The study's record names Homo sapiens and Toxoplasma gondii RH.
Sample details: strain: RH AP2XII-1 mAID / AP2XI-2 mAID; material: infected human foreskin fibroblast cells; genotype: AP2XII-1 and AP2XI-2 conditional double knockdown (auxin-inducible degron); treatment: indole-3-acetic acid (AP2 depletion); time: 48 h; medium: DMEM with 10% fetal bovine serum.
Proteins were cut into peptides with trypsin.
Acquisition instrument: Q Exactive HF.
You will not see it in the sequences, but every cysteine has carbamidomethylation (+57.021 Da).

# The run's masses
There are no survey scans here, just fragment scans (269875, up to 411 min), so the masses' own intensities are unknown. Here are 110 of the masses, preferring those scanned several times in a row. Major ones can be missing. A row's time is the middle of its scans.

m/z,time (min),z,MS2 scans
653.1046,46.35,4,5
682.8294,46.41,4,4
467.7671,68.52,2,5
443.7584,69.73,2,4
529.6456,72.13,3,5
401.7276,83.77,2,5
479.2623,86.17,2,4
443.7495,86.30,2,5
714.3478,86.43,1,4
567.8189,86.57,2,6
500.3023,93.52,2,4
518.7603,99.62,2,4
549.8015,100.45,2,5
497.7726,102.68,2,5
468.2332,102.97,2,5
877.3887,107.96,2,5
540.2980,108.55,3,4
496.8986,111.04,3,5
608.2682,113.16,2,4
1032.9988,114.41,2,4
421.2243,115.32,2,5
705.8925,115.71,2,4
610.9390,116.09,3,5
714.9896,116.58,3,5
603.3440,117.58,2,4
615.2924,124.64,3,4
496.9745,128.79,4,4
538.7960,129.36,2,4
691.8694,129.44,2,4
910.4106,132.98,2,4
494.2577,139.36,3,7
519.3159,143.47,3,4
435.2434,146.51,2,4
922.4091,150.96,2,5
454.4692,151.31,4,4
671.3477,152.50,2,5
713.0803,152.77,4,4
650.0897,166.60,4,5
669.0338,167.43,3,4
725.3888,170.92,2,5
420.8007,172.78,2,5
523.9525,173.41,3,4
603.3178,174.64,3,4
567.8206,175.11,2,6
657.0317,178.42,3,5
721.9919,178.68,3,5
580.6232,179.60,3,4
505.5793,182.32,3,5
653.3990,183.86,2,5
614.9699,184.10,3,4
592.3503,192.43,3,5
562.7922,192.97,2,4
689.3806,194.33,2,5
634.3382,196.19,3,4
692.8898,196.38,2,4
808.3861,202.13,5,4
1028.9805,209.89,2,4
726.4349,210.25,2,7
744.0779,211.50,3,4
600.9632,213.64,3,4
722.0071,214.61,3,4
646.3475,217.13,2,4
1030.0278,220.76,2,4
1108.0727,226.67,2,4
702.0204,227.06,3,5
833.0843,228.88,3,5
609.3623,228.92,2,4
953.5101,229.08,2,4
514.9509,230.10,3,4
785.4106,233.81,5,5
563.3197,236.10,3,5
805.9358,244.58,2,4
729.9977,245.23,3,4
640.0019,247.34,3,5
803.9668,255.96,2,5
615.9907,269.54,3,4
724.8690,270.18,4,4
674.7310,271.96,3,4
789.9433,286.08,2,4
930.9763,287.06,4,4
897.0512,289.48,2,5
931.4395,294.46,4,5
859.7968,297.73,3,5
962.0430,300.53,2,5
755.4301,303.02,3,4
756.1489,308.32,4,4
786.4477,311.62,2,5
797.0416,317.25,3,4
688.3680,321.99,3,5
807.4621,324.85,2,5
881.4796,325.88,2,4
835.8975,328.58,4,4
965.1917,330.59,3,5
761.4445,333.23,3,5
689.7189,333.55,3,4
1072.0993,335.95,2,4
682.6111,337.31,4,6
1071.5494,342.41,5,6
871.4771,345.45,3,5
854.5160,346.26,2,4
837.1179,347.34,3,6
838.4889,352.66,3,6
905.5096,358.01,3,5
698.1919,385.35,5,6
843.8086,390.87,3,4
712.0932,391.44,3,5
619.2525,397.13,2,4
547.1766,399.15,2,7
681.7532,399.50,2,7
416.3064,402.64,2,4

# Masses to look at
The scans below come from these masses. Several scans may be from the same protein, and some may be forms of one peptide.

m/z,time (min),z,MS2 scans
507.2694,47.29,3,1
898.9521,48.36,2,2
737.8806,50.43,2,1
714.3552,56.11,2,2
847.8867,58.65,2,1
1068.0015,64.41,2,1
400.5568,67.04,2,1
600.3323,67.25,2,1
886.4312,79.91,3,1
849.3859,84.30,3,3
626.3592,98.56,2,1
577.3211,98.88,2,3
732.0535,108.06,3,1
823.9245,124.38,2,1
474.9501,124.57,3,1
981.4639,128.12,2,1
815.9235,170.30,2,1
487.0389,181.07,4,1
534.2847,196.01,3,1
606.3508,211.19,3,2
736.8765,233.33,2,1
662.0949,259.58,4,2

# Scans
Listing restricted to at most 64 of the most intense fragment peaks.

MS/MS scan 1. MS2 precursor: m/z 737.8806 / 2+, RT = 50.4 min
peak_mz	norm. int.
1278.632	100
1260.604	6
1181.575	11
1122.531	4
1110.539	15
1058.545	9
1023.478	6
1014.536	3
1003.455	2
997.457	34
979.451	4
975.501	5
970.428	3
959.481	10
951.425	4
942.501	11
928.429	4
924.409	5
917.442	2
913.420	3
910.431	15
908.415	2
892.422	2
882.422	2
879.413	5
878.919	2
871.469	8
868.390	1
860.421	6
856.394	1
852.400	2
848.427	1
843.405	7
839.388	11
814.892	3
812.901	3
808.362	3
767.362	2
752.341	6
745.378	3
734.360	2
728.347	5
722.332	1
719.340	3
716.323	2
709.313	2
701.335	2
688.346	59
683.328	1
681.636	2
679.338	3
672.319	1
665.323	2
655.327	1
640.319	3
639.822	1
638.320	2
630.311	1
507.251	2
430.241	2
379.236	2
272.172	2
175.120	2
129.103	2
Peak labels:
1278.632,y14
688.346,y15 2+
997.457,y11
910.431,y10
1110.539,y12
839.388,y9
1181.575,y13
979.451,y11-H2O
679.338,y15-H2O 2+
665.323,y7
892.422,y10-H2O
175.120,y1
379.236,internal PPAL
507.251,y5
639.822,y14 2+
Suggested sequence: VPPALSASSSASASSR
Est. probability: 0.99

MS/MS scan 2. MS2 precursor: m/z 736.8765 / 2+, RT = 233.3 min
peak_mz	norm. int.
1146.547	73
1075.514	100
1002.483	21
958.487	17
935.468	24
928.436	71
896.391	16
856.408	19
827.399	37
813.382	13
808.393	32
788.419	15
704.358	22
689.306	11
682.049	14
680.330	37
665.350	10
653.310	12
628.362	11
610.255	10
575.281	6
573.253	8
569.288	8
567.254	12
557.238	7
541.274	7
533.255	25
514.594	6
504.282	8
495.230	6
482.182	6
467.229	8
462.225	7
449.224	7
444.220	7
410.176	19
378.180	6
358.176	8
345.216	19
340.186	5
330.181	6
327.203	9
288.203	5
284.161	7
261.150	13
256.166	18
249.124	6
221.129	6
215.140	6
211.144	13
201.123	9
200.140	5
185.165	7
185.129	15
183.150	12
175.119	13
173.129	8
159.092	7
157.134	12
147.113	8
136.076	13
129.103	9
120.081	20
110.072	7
Peak labels:
1075.514,y9
1146.547,y10
928.436,y8
680.330,y6
827.399,y7
533.255,y5
120.081,F immonium
256.166,b3
185.129,b2
157.134,a2
327.203,b4
129.103,y1-H2O
201.123,y2-NH3
467.229,internal AFTF
147.113,y1
462.225,y4
221.129,internal FT-CO
249.124,internal FT
200.140,y2-H2O
Suggested sequence: ALAAAFTFFAEDAK
Est. probability: 0.99

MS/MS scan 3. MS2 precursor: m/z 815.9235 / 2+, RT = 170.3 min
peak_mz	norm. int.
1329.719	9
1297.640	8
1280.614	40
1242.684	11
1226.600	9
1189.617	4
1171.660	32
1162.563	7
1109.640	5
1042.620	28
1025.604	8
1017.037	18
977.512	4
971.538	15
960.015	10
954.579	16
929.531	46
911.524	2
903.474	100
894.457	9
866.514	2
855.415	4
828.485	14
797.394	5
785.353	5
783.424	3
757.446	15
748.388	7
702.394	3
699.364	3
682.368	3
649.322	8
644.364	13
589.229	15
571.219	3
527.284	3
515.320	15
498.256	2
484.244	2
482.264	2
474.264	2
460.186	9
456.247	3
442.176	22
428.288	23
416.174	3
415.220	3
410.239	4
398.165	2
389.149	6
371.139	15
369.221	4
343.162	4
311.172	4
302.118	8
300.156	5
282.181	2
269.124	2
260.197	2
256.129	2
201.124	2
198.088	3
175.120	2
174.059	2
Peak labels:
929.531,y9
1171.660,y11
1042.620,y10
428.288,y4
442.176,b4-H2O
757.446,y7
515.320,y5
589.229,b5
371.139,b3-H2O
828.485,y8
644.364,y6
1329.719,y13
460.186,b4
302.118,b2
389.149,b3
785.353,b7-H2O
415.220,internal AEIT
571.219,b5-H2O
260.197,y2
174.059,b1
282.181,internal PAI
911.524,y9-H2O
256.129,internal SPA
Suggested sequence: [Acetyl]-MQSAEITALESPAIK
Est. probability: 0.99

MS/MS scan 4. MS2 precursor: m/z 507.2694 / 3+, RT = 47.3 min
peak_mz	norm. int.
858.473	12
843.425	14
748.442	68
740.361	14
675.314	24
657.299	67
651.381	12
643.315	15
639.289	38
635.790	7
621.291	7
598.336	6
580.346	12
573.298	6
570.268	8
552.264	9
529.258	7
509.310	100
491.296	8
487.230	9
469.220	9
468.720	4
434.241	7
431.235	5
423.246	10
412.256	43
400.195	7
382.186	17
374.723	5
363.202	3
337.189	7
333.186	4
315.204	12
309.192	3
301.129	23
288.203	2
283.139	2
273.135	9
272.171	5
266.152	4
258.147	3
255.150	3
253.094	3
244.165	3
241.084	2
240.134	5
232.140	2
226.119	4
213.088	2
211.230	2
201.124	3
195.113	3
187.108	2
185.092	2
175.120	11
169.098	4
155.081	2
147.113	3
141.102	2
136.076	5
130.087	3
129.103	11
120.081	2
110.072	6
Peak labels:
509.310,y5
748.442,y8
657.299,b6-H2O
412.256,y4
675.314,b6
301.129,b2
382.186,b3-H2O
315.204,y3
651.381,y7
580.346,y6
129.103,y1-H2O
423.246,y9 2+
273.135,a2
487.230,b4
469.220,b4-H2O
570.268,b5-H2O
400.195,b3
337.189,internal PPAA
434.241,internal PPAAP
110.072,H immonium
240.134,internal PAA
374.723,y8 2+
136.076,Y immonium
266.152,internal PPA
169.098,internal PA
147.113,y1
130.087,y1-NH3
201.124,y2-NH3
195.113,internal PP
363.202,internal APPP
141.102,internal PA-CO
187.108,internal VS
185.092,internal SP
Suggested sequence: HYVSTSPPAAPPPAK
Est. probability: 0.99

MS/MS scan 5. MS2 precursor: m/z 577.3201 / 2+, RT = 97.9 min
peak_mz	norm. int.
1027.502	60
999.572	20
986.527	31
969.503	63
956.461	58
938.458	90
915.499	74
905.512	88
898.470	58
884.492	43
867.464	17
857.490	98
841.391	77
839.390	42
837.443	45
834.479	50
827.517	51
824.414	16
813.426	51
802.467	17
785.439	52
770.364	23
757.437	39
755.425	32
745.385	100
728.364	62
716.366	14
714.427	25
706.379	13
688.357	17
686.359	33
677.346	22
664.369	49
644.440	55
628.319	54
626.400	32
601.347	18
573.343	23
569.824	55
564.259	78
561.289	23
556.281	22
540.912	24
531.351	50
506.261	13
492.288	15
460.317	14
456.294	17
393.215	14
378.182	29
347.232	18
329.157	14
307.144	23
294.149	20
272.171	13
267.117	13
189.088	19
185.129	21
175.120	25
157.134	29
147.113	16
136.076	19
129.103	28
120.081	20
Peak labels:
905.512,y9-CH4SO
969.503,y9
728.364,y6
898.470,y8
664.369,y6-CH4SO
157.134,a2
129.103,y1-H2O
556.281,y4
185.129,b2
294.149,y2
136.076,Y immonium
147.113,y1
824.414,y7-NH3
393.215,y3
Suggested sequence: ALAGLTAYVM[Oxidation]K
Est. probability: 0.90
Apparently also in the isolation window: SEGGFIWACK [z=2] - y2 307.144, y3 378.182, y4 564.259, y5 677.346, y8 938.458

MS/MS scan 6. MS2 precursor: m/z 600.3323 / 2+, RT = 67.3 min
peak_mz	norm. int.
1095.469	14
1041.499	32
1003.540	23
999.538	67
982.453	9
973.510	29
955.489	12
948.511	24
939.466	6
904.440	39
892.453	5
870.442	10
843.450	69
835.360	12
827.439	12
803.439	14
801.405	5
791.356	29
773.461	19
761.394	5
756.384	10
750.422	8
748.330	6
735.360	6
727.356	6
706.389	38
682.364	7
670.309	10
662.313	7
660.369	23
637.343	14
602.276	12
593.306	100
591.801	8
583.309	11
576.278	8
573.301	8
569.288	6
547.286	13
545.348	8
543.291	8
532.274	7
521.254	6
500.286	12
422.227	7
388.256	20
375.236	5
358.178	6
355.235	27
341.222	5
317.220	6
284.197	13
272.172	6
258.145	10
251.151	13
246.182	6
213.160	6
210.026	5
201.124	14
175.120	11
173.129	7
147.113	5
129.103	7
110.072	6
Peak labels:
593.306,y5
843.450,y7
999.538,y9
706.389,y6
201.124,b2
175.120,y1
258.145,b3
576.278,y5-NH3
173.129,a2
422.227,y7 2+
110.072,H immonium
Suggested sequence: TVGVHLPYTGR
Est. probability: 0.99
Apparently also in the isolation window: LSGAQADLHIEDGDSIR [z=3] - y3 375.236, y5 547.286, y6 662.313, y7 791.356, y8 904.440, y9 1041.499

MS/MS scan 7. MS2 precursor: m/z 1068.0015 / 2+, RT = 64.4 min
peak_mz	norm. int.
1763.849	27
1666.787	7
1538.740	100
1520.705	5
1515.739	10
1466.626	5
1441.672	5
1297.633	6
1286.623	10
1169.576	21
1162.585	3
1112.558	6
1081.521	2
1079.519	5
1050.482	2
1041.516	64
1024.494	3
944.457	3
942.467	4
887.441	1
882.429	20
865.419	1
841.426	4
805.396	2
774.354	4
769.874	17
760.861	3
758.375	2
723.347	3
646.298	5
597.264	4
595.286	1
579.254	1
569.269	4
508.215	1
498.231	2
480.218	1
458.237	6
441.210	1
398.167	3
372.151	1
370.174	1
Peak labels:
1538.740,y16
1041.516,y10
1763.849,y19
1169.576,y12
882.429,y19 2+
769.874,y16 2+
1666.787,y18
1112.558,y11
458.237,y4
1297.633,y13
646.298,y6
774.354,y7
569.269,a8
597.264,b8
1024.494,y10-NH3
944.457,y9
760.861,y16-H2O 2+
805.396,y17 2+
498.231,internal PGSQGA
579.254,b8-H2O
441.210,y4-NH3
372.151,b5
370.174,internal PGSQ
508.215,b7-H2O
887.441,y8
Suggested sequence: GDAGAPGAPGSQGAPGLQGMPGER
Est. probability: 0.99

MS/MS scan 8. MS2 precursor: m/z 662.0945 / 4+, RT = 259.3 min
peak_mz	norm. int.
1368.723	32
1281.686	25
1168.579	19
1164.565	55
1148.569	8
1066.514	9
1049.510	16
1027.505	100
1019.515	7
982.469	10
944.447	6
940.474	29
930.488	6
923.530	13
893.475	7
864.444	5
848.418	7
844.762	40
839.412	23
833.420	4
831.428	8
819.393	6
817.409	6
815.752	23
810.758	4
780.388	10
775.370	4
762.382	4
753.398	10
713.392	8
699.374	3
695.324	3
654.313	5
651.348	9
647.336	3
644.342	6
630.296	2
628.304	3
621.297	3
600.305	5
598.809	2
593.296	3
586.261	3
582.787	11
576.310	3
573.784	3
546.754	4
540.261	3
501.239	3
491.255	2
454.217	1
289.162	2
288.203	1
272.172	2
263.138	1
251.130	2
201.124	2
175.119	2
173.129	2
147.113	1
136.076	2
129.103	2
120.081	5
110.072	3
Peak labels:
1027.505,y8
1164.565,y9
844.762,y22 3+
1368.723,b13
940.474,y7
815.752,y21 3+
582.787,y9 2+
120.081,F immonium
573.784,y9-H2O 2+
576.310,b11-NH3 2+
110.072,H immonium
173.129,a2
175.119,y1
272.172,y2
201.124,b2
Suggested sequence: LSSTNVRPALEEALHSTCFFLPR
Est. probability: 0.90

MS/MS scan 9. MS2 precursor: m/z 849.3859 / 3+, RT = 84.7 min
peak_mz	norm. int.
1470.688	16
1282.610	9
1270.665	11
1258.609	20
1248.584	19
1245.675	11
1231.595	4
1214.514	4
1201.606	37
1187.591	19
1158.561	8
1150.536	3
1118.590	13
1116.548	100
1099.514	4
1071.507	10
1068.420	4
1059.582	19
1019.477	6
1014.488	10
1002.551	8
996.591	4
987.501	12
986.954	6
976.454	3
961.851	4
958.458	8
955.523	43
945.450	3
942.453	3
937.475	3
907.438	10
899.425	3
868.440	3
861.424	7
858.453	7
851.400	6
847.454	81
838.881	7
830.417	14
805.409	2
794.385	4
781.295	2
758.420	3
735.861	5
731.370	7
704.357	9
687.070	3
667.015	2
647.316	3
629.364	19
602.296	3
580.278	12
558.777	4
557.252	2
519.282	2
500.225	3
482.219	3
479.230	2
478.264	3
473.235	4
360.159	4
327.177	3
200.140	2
Peak labels:
955.523,y9
629.364,y6
1118.590,y10
731.370,y13-NH3 2+
858.453,y8
1068.420,b9
478.264,y9 2+
781.295,b6
Suggested sequence: VFCNMETGETCVYPTQPSVAQK
Est. probability: 0.90

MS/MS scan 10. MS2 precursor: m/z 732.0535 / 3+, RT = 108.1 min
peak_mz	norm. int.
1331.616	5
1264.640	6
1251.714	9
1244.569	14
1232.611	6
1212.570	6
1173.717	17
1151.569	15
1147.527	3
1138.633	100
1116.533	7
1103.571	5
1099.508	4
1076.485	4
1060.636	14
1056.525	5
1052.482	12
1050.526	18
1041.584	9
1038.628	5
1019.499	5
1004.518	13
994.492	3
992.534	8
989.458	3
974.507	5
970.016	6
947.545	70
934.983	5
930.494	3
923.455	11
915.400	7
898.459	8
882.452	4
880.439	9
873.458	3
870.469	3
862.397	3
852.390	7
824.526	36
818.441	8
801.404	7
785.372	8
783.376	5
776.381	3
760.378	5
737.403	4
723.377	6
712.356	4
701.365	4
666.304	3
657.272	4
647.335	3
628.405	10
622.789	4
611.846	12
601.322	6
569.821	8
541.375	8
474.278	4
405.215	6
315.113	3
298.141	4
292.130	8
Peak labels:
1138.633,y11
824.526,y8
628.405,y6
1251.714,y12
1041.584,y10
569.821,y11 2+
541.375,y5
970.016,y18 2+
1056.525,b10
657.272,internal PAETEE
298.141,internal PAE
315.113,internal PGC
Suggested sequence: ASPAETEEKIPGCPVSPALLK
Est. probability: 0.90

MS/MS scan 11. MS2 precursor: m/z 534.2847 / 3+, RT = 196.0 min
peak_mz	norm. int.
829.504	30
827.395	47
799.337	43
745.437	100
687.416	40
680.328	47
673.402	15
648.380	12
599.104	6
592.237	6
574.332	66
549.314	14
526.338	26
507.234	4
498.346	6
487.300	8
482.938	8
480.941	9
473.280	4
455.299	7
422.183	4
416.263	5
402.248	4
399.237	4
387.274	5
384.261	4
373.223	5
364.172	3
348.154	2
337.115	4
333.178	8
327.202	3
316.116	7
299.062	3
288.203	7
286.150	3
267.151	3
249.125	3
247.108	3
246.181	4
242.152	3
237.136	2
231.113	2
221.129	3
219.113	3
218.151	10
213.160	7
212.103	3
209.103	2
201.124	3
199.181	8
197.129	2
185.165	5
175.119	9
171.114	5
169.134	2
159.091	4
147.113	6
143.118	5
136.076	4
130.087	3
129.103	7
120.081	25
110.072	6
Against scan 2, this peptide measures about 128.09 Da heavier. Shared peaks include that scan's y1, y6 and y7. Moved by the same mass: scan 2's b3 to 384.261 (b4 here), b4 to 455.299 (b5 here).
Peak labels:
827.395,y7
680.328,y6
526.338,b6
120.081,F immonium
673.402,b7
218.151,y2
333.178,y3
129.103,y1-H2O
455.299,b5
316.116,internal AED
147.113,y1
384.261,b4
130.087,y1-NH3
327.202,internal ALAA
201.124,y2-NH3
348.154,internal FAE
Suggested sequence: KALAAAFTFFAEDAK
Est. probability: 0.99

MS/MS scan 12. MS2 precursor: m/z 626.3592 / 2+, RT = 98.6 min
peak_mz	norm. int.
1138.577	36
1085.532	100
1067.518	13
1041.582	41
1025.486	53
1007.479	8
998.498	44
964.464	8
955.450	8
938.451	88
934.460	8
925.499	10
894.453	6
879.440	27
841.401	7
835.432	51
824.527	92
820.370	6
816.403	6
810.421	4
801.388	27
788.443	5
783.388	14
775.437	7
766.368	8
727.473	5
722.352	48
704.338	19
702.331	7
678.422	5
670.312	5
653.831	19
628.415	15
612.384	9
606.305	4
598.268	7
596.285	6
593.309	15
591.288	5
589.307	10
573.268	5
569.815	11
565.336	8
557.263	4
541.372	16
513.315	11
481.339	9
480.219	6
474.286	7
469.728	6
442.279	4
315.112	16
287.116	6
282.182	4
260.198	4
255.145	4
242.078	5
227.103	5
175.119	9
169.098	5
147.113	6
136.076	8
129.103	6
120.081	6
Compared with scan 10, the neutral mass is about 942.43 Da lighter. The peaks in common include that scan's y5, y8, y10 and y11 2+.
Peak labels:
824.527,y8
1041.582,y10
879.440,b9
315.112,internal PGC
541.372,y5
569.815,y11 2+
565.336,internal PVSPAL
598.268,internal PGCPVS
129.103,y1-H2O
147.113,y1
727.473,y7
260.198,y2
606.305,b6-H2O
282.182,internal PAL
Suggested sequence: IPGCPVSPALLK
Est. probability: 0.99
Apparently also in the isolation window: APSYLEISSMR [z=2] - b2 169.098, y1 175.119, y5 593.309, y6 722.352, y7 835.432, y8 998.498, y9 1085.532

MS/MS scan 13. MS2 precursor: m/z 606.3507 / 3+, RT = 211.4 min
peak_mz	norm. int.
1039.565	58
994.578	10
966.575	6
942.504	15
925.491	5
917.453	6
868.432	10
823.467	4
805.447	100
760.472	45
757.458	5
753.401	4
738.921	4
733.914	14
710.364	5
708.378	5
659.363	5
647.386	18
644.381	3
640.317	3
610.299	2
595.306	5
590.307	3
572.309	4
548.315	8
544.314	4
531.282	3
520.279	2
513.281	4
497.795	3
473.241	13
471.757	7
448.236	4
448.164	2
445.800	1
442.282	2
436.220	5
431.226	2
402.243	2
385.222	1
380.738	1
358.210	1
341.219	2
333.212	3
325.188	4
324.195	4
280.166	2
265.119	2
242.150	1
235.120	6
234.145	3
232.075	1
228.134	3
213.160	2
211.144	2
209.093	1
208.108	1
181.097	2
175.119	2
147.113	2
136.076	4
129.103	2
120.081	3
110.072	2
Peak labels:
805.447,y7
1039.565,y9
760.472,b7-H2O
647.386,b6-H2O
942.504,y8
733.914,b13-H2O 2+
473.241,internal PLFD
994.578,b9-H2O
548.315,b5-H2O
471.757,y8 2+
235.120,internal PH
925.491,y8-NH3
595.306,y5
436.220,b4-NH3
572.309,internal PLFDV
448.236,y4
325.188,b3
120.081,F immonium
333.212,y3
234.145,y2
497.795,b9-H2O 2+
228.134,internal VQ
520.279,y9 2+
129.103,y1-H2O
341.219,internal VQI
147.113,y1
213.160,internal IV
110.072,H immonium
211.144,internal LP
209.093,b2-NH3
242.150,internal QI
208.108,b2-H2O
358.210,internal PLF
Suggested sequence: QPVQIVLPHPLFDVSK
Est. probability: 0.99

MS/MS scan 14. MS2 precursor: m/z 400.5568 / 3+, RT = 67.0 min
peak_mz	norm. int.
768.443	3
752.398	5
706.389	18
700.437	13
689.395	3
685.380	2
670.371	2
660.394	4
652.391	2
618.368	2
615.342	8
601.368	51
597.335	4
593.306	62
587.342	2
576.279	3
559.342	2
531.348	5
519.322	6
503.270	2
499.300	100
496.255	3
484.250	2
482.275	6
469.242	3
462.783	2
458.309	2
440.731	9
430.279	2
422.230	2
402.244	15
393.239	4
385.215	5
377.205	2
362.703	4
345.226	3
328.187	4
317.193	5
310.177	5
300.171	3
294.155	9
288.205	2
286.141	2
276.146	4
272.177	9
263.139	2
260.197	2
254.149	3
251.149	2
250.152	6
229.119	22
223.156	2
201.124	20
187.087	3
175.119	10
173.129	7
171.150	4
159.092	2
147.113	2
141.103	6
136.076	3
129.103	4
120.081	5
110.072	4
The same neutral mass as scan 6, at another charge and at about the same time. Shared peaks include scan 6's b2, y1, y5, y6 and y7 2+.
Peak labels:
593.306,y5
201.124,b2
706.389,y6
175.119,y1
294.155,internal GVH
173.129,a2
110.072,H immonium
576.279,y5-NH3
136.076,Y immonium
496.255,y4
422.230,y7 2+
Suggested sequence: TVGVHLPYTGR
Est. probability: 0.99

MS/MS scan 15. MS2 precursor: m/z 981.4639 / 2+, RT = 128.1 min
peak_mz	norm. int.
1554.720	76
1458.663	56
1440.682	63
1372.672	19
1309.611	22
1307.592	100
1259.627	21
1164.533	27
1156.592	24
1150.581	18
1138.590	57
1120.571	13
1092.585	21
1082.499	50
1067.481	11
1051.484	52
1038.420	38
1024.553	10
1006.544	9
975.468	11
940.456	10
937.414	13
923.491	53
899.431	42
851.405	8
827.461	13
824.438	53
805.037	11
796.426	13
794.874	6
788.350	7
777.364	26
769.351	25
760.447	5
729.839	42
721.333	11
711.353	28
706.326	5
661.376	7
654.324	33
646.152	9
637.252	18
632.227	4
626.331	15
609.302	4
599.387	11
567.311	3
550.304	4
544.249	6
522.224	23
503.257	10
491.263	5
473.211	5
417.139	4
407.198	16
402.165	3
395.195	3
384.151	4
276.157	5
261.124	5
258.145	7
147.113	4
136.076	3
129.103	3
Peak labels: -
Suggested sequence: no peptide assigned

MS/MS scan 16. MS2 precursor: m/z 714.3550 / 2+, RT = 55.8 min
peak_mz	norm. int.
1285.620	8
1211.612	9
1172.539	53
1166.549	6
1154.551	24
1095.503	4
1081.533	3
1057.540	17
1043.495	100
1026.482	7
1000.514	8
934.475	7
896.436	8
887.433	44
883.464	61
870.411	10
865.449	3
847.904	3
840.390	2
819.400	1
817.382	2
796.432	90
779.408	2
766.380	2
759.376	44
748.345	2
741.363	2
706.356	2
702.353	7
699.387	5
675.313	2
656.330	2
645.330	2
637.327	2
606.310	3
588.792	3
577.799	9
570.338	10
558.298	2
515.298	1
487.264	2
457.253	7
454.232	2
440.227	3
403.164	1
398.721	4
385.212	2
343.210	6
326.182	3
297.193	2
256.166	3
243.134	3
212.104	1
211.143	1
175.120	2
Peak labels:
1043.495,y9
796.432,y7
883.464,y8
1172.539,y10
570.338,y5
1285.620,y11
457.253,y4
343.210,y3
699.387,y6
398.721,y7 2+
865.449,y8-H2O
256.166,b3
326.182,y3-NH3
440.227,y4-NH3
243.134,internal LE
779.408,y7-NH3
175.120,y1
385.212,b4
454.232,internal PEIN
403.164,internal LEC
212.104,internal NP
Suggested sequence: AALECSPEINPAR
Est. probability: 0.99

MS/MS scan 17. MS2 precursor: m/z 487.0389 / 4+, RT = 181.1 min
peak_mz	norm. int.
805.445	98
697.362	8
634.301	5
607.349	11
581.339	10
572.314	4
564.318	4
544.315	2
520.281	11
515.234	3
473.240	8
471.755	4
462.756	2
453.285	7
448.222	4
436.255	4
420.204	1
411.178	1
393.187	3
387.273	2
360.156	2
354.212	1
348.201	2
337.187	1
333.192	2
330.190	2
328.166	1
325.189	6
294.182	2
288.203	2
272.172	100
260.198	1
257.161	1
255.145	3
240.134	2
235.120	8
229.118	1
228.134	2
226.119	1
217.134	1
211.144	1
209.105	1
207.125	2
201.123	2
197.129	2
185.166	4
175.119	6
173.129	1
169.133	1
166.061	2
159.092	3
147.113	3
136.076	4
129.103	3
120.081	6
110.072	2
Compared with scan 13, this peptide measures about 128.10 Da heavier. The peaks in common include scan 13's y1, y7, y8 2+ and y9 2+. Moved by the same mass: that scan's b3 to 453.285 (b4 here).
Peak labels:
805.445,y7
520.281,y9 2+
581.339,b5
235.120,internal PH
473.240,internal PLFD
453.285,b4
120.081,F immonium
325.189,internal QPV
471.755,y8 2+
564.318,b5-NH3
436.255,b4-NH3
129.103,y1-H2O
147.113,y1
110.072,H immonium
240.134,b2-NH3
197.129,internal PV
348.201,internal LPH
462.756,y8-H2O 2+
228.134,internal VQ
207.125,internal PH-CO
211.144,internal LP
354.212,b3
169.133,internal PV-CO
257.161,b2
337.187,b3-NH3
226.119,internal QP
Suggested sequence: KQPVQIVLPHPLFDVSK
Est. probability: 0.99

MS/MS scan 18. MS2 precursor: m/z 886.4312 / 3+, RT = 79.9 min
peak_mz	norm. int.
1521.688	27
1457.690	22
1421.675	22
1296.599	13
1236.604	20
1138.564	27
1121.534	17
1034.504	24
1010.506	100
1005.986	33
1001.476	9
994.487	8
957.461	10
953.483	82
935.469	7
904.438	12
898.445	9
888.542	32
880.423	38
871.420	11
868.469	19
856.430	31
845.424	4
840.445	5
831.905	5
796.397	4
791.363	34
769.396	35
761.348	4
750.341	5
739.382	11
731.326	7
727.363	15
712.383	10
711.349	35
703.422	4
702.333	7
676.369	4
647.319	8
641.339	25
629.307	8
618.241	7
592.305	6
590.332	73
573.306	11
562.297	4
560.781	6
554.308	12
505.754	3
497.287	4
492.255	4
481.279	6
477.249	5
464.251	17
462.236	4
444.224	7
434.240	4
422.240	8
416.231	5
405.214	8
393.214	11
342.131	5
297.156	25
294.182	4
Peak labels:
1010.506,y12
953.483,y11
880.423,y20 2+
769.396,y9
711.349,y16 2+
1005.986,y23 2+
856.430,y10
1138.564,y13
641.339,y7
1034.504,y24 2+
1421.675,y16
1236.604,b14
1121.534,y13-NH3
554.308,y6
871.420,y20-H2O 2+
957.461,y22 2+
712.383,y8
898.445,b10
647.319,b7
629.307,b7-H2O
405.214,internal FSGL
444.224,b5-H2O
935.469,y11-H2O
702.333,y16-H2O 2+
560.781,y13-H2O 2+
477.249,y11 2+
831.905,y19 2+
462.236,b5
497.287,y5
434.240,a5
505.754,y12 2+
Suggested sequence: GFSGLQGPPGPPGSPGEQGPSGASGPAGPR
Est. probability: 0.99

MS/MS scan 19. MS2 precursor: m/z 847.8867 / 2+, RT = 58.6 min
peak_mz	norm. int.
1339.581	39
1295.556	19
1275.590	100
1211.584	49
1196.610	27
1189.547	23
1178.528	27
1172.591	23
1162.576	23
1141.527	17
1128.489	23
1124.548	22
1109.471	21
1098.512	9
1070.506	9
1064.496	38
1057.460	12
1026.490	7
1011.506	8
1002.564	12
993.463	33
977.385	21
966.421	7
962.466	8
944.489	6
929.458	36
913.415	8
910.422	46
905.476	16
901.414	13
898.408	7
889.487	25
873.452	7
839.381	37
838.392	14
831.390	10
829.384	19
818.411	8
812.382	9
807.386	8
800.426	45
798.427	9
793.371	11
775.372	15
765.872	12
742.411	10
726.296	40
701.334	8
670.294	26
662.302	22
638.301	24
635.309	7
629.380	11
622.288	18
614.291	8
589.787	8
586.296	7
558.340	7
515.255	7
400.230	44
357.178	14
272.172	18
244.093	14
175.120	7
Peak labels:
400.230,y3
839.381,prec-NH3 2+
889.487,y7
1295.556,b11
244.093,b3
1002.564,y8
742.411,y6
175.120,y1
515.255,y4
Suggested sequence: GEGECCLFVKDPQR
Est. probability: 0.90

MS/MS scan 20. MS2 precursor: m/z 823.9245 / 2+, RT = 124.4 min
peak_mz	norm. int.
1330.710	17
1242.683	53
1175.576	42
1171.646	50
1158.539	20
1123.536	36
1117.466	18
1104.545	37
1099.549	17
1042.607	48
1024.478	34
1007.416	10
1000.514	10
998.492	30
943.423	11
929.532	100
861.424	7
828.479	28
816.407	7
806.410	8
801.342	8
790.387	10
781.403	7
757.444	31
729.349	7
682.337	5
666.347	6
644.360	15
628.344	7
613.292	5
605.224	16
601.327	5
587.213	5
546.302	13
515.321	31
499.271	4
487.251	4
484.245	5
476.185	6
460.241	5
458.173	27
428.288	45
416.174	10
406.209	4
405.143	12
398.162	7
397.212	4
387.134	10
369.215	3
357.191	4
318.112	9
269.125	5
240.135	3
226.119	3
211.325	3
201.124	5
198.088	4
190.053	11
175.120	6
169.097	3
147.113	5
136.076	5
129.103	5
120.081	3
Relative to scan 3, the neutral mass is about 16.00 Da heavier. The peaks in common include scan 3's y4, y5, y6, y7, y8, y9, y10 and y11. Moved by the same mass: scan 3's b2 to 318.112, b3 to 405.143, b4 to 476.185, b5 to 605.224.
Peak labels:
929.532,y9
1242.683,y12
1171.646,y11
1042.607,y10
428.288,y4
515.321,y5
757.444,y7
828.479,y8
458.173,b4-H2O
605.224,b5
644.360,y6
405.143,b3
190.053,b1
387.134,b3-H2O
416.174,internal QSAE
318.112,b2
801.342,b7-H2O
476.185,b4
587.213,b5-H2O
129.103,y1-H2O
147.113,y1
369.215,internal SPAI
169.097,internal PA
Suggested sequence: [Acetyl]-M[Oxidation]QSAEITALESPAIK
Est. probability: 0.99

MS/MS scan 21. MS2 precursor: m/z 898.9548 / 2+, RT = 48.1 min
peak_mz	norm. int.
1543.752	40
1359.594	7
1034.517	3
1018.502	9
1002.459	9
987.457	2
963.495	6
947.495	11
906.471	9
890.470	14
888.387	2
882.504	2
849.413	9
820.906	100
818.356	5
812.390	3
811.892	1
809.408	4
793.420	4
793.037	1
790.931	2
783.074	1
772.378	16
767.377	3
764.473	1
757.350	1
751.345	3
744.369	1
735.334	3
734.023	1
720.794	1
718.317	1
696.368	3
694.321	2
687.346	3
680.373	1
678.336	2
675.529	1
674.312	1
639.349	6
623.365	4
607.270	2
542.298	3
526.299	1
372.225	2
Peak labels:
820.906,y19 2+
1543.752,y18
772.378,y18 2+
890.470,y10
947.495,y11
849.413,y20 2+
639.349,y7
793.420,y9
542.298,y6
687.346,y16 2+
812.390,y19-NH3 2+
696.368,y8
987.457,b12-NH3
372.225,y4
678.336,y16-H2O 2+
811.892,y19-H2O 2+
Suggested sequence: VGPP[Oxidation]GPSGNAGPPGPP[Oxidation]GPAGK
Est. probability: 0.60
Close rivals: VGPP[Oxidation]GPSGNAGPPGP[Oxidation]PGPAGK [0.05]
Positional isomers that this scan does not fully resolve.

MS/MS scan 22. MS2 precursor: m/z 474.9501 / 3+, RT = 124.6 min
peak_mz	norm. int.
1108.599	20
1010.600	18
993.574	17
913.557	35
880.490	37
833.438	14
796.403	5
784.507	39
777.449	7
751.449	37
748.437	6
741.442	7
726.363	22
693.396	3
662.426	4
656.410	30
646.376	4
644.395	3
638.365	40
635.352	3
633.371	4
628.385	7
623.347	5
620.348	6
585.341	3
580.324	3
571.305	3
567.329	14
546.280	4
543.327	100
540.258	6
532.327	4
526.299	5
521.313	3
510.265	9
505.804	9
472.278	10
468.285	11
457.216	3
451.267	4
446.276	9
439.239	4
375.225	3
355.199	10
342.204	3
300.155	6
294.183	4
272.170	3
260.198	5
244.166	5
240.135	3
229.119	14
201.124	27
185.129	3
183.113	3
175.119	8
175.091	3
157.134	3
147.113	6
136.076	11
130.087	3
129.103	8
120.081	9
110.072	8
Peak labels:
543.327,y5
784.507,y7
913.557,y8
656.410,y6
201.124,a2
1010.600,y9
993.574,y9-NH3
229.119,b2
468.285,internal PEKL
355.199,internal PEK
505.804,y9 2+
446.276,y4
175.119,y1
526.299,y5-NH3
342.204,b3
185.129,internal IA
272.170,y5 2+
157.134,internal IA-CO
Suggested sequence: DLIAPEKLPGLTR
Est. probability: 0.99
Apparently also in the isolation window: MALDIEIATYRK [z=3] - y1 147.113, y4 567.329, y5 638.365, y6 751.449, y7 880.490, y9 1108.599

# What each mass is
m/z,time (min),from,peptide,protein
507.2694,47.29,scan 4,HYVSTSPPAAPPPAK,Ribosomal L1p/L10e family protein (B6K9E1)
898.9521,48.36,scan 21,VGPP[Oxidation]GPSGNAGPPGPP[Oxidation]GPAGK (uncertain),"COL1A1, if the peptide is right"
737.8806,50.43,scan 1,VPPALSASSSASASSR,Ribosomal L1p/L10e family protein (B6K9E1)
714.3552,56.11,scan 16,AALECSPEINPAR,Uncharacterized protein (A0A125YGW3)
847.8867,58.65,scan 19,GEGECCLFVKDPQR,Ribosomal L1p/L10e family protein (B6K9E1)
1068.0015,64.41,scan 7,GDAGAPGAPGSQGAPGLQGMPGER,COL1A1
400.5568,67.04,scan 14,TVGVHLPYTGR,Uncharacterized protein (A0A125YGW3)
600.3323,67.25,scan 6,TVGVHLPYTGR,Uncharacterized protein (A0A125YGW3)
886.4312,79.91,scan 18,GFSGLQGPPGPPGSPGEQGPSGASGPAGPR,COL1A1
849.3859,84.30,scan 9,VFCNMETGETCVYPTQPSVAQK,COL1A1
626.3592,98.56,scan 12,IPGCPVSPALLK,Ribosomal L1p/L10e family protein (B6K9E1)
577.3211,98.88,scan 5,ALAGLTAYVM[Oxidation]K,Ribosomal L1p/L10e family protein (B6K9E1)
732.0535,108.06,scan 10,ASPAETEEKIPGCPVSPALLK,Ribosomal L1p/L10e family protein (B6K9E1)
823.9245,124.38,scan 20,[Acetyl]-M[Oxidation]QSAEITALESPAIK,Uncharacterized protein (A0A125YGW3)
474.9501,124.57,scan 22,DLIAPEKLPGLTR,Ribosomal L1p/L10e family protein (B6K9E1)
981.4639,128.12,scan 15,unknown,-
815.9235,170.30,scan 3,[Acetyl]-MQSAEITALESPAIK,Uncharacterized protein (A0A125YGW3)
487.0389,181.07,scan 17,KQPVQIVLPHPLFDVSK,Ribosomal L1p/L10e family protein (B6K9E1)
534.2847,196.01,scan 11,KALAAAFTFFAEDAK,Ribosomal L1p/L10e family protein (B6K9E1)
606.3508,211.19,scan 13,QPVQIVLPHPLFDVSK,Ribosomal L1p/L10e family protein (B6K9E1)
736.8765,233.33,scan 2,ALAAAFTFFAEDAK,Ribosomal L1p/L10e family protein (B6K9E1)
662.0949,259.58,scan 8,LSSTNVRPALEEALHSTCFFLPR,Ribosomal L1p/L10e family protein (B6K9E1)

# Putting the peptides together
- Scans 1, 2, 4, 5, 8, 10, 11, 12, 13, 17, 19 and 22: 12 peptides of Ribosomal L1p/L10e family protein (BN1205_099850, B6K9E1, Toxoplasma gondii). These scans cover residues 54-69, 94-114, 116-126, 160-190, 194-206, 263-285, 309-323 and 355-369 of its 469 residues.
- Scans 3, 6, 14, 16 and 20: 3 peptides of Uncharacterized protein (TGVEG_265370, A0A125YGW3, Toxoplasma gondii). These scans cover residues 1-28 and 30-40 of its 142 residues.
- Scans 7, 9 and 18: 3 peptides of Collagen alpha-1(I) chain (COL1A1, P02452, Homo sapiens). These scans cover residues 710-733, 1112-1141 and 1289-1310 of its 1464 residues. Scan 21 may belong here too.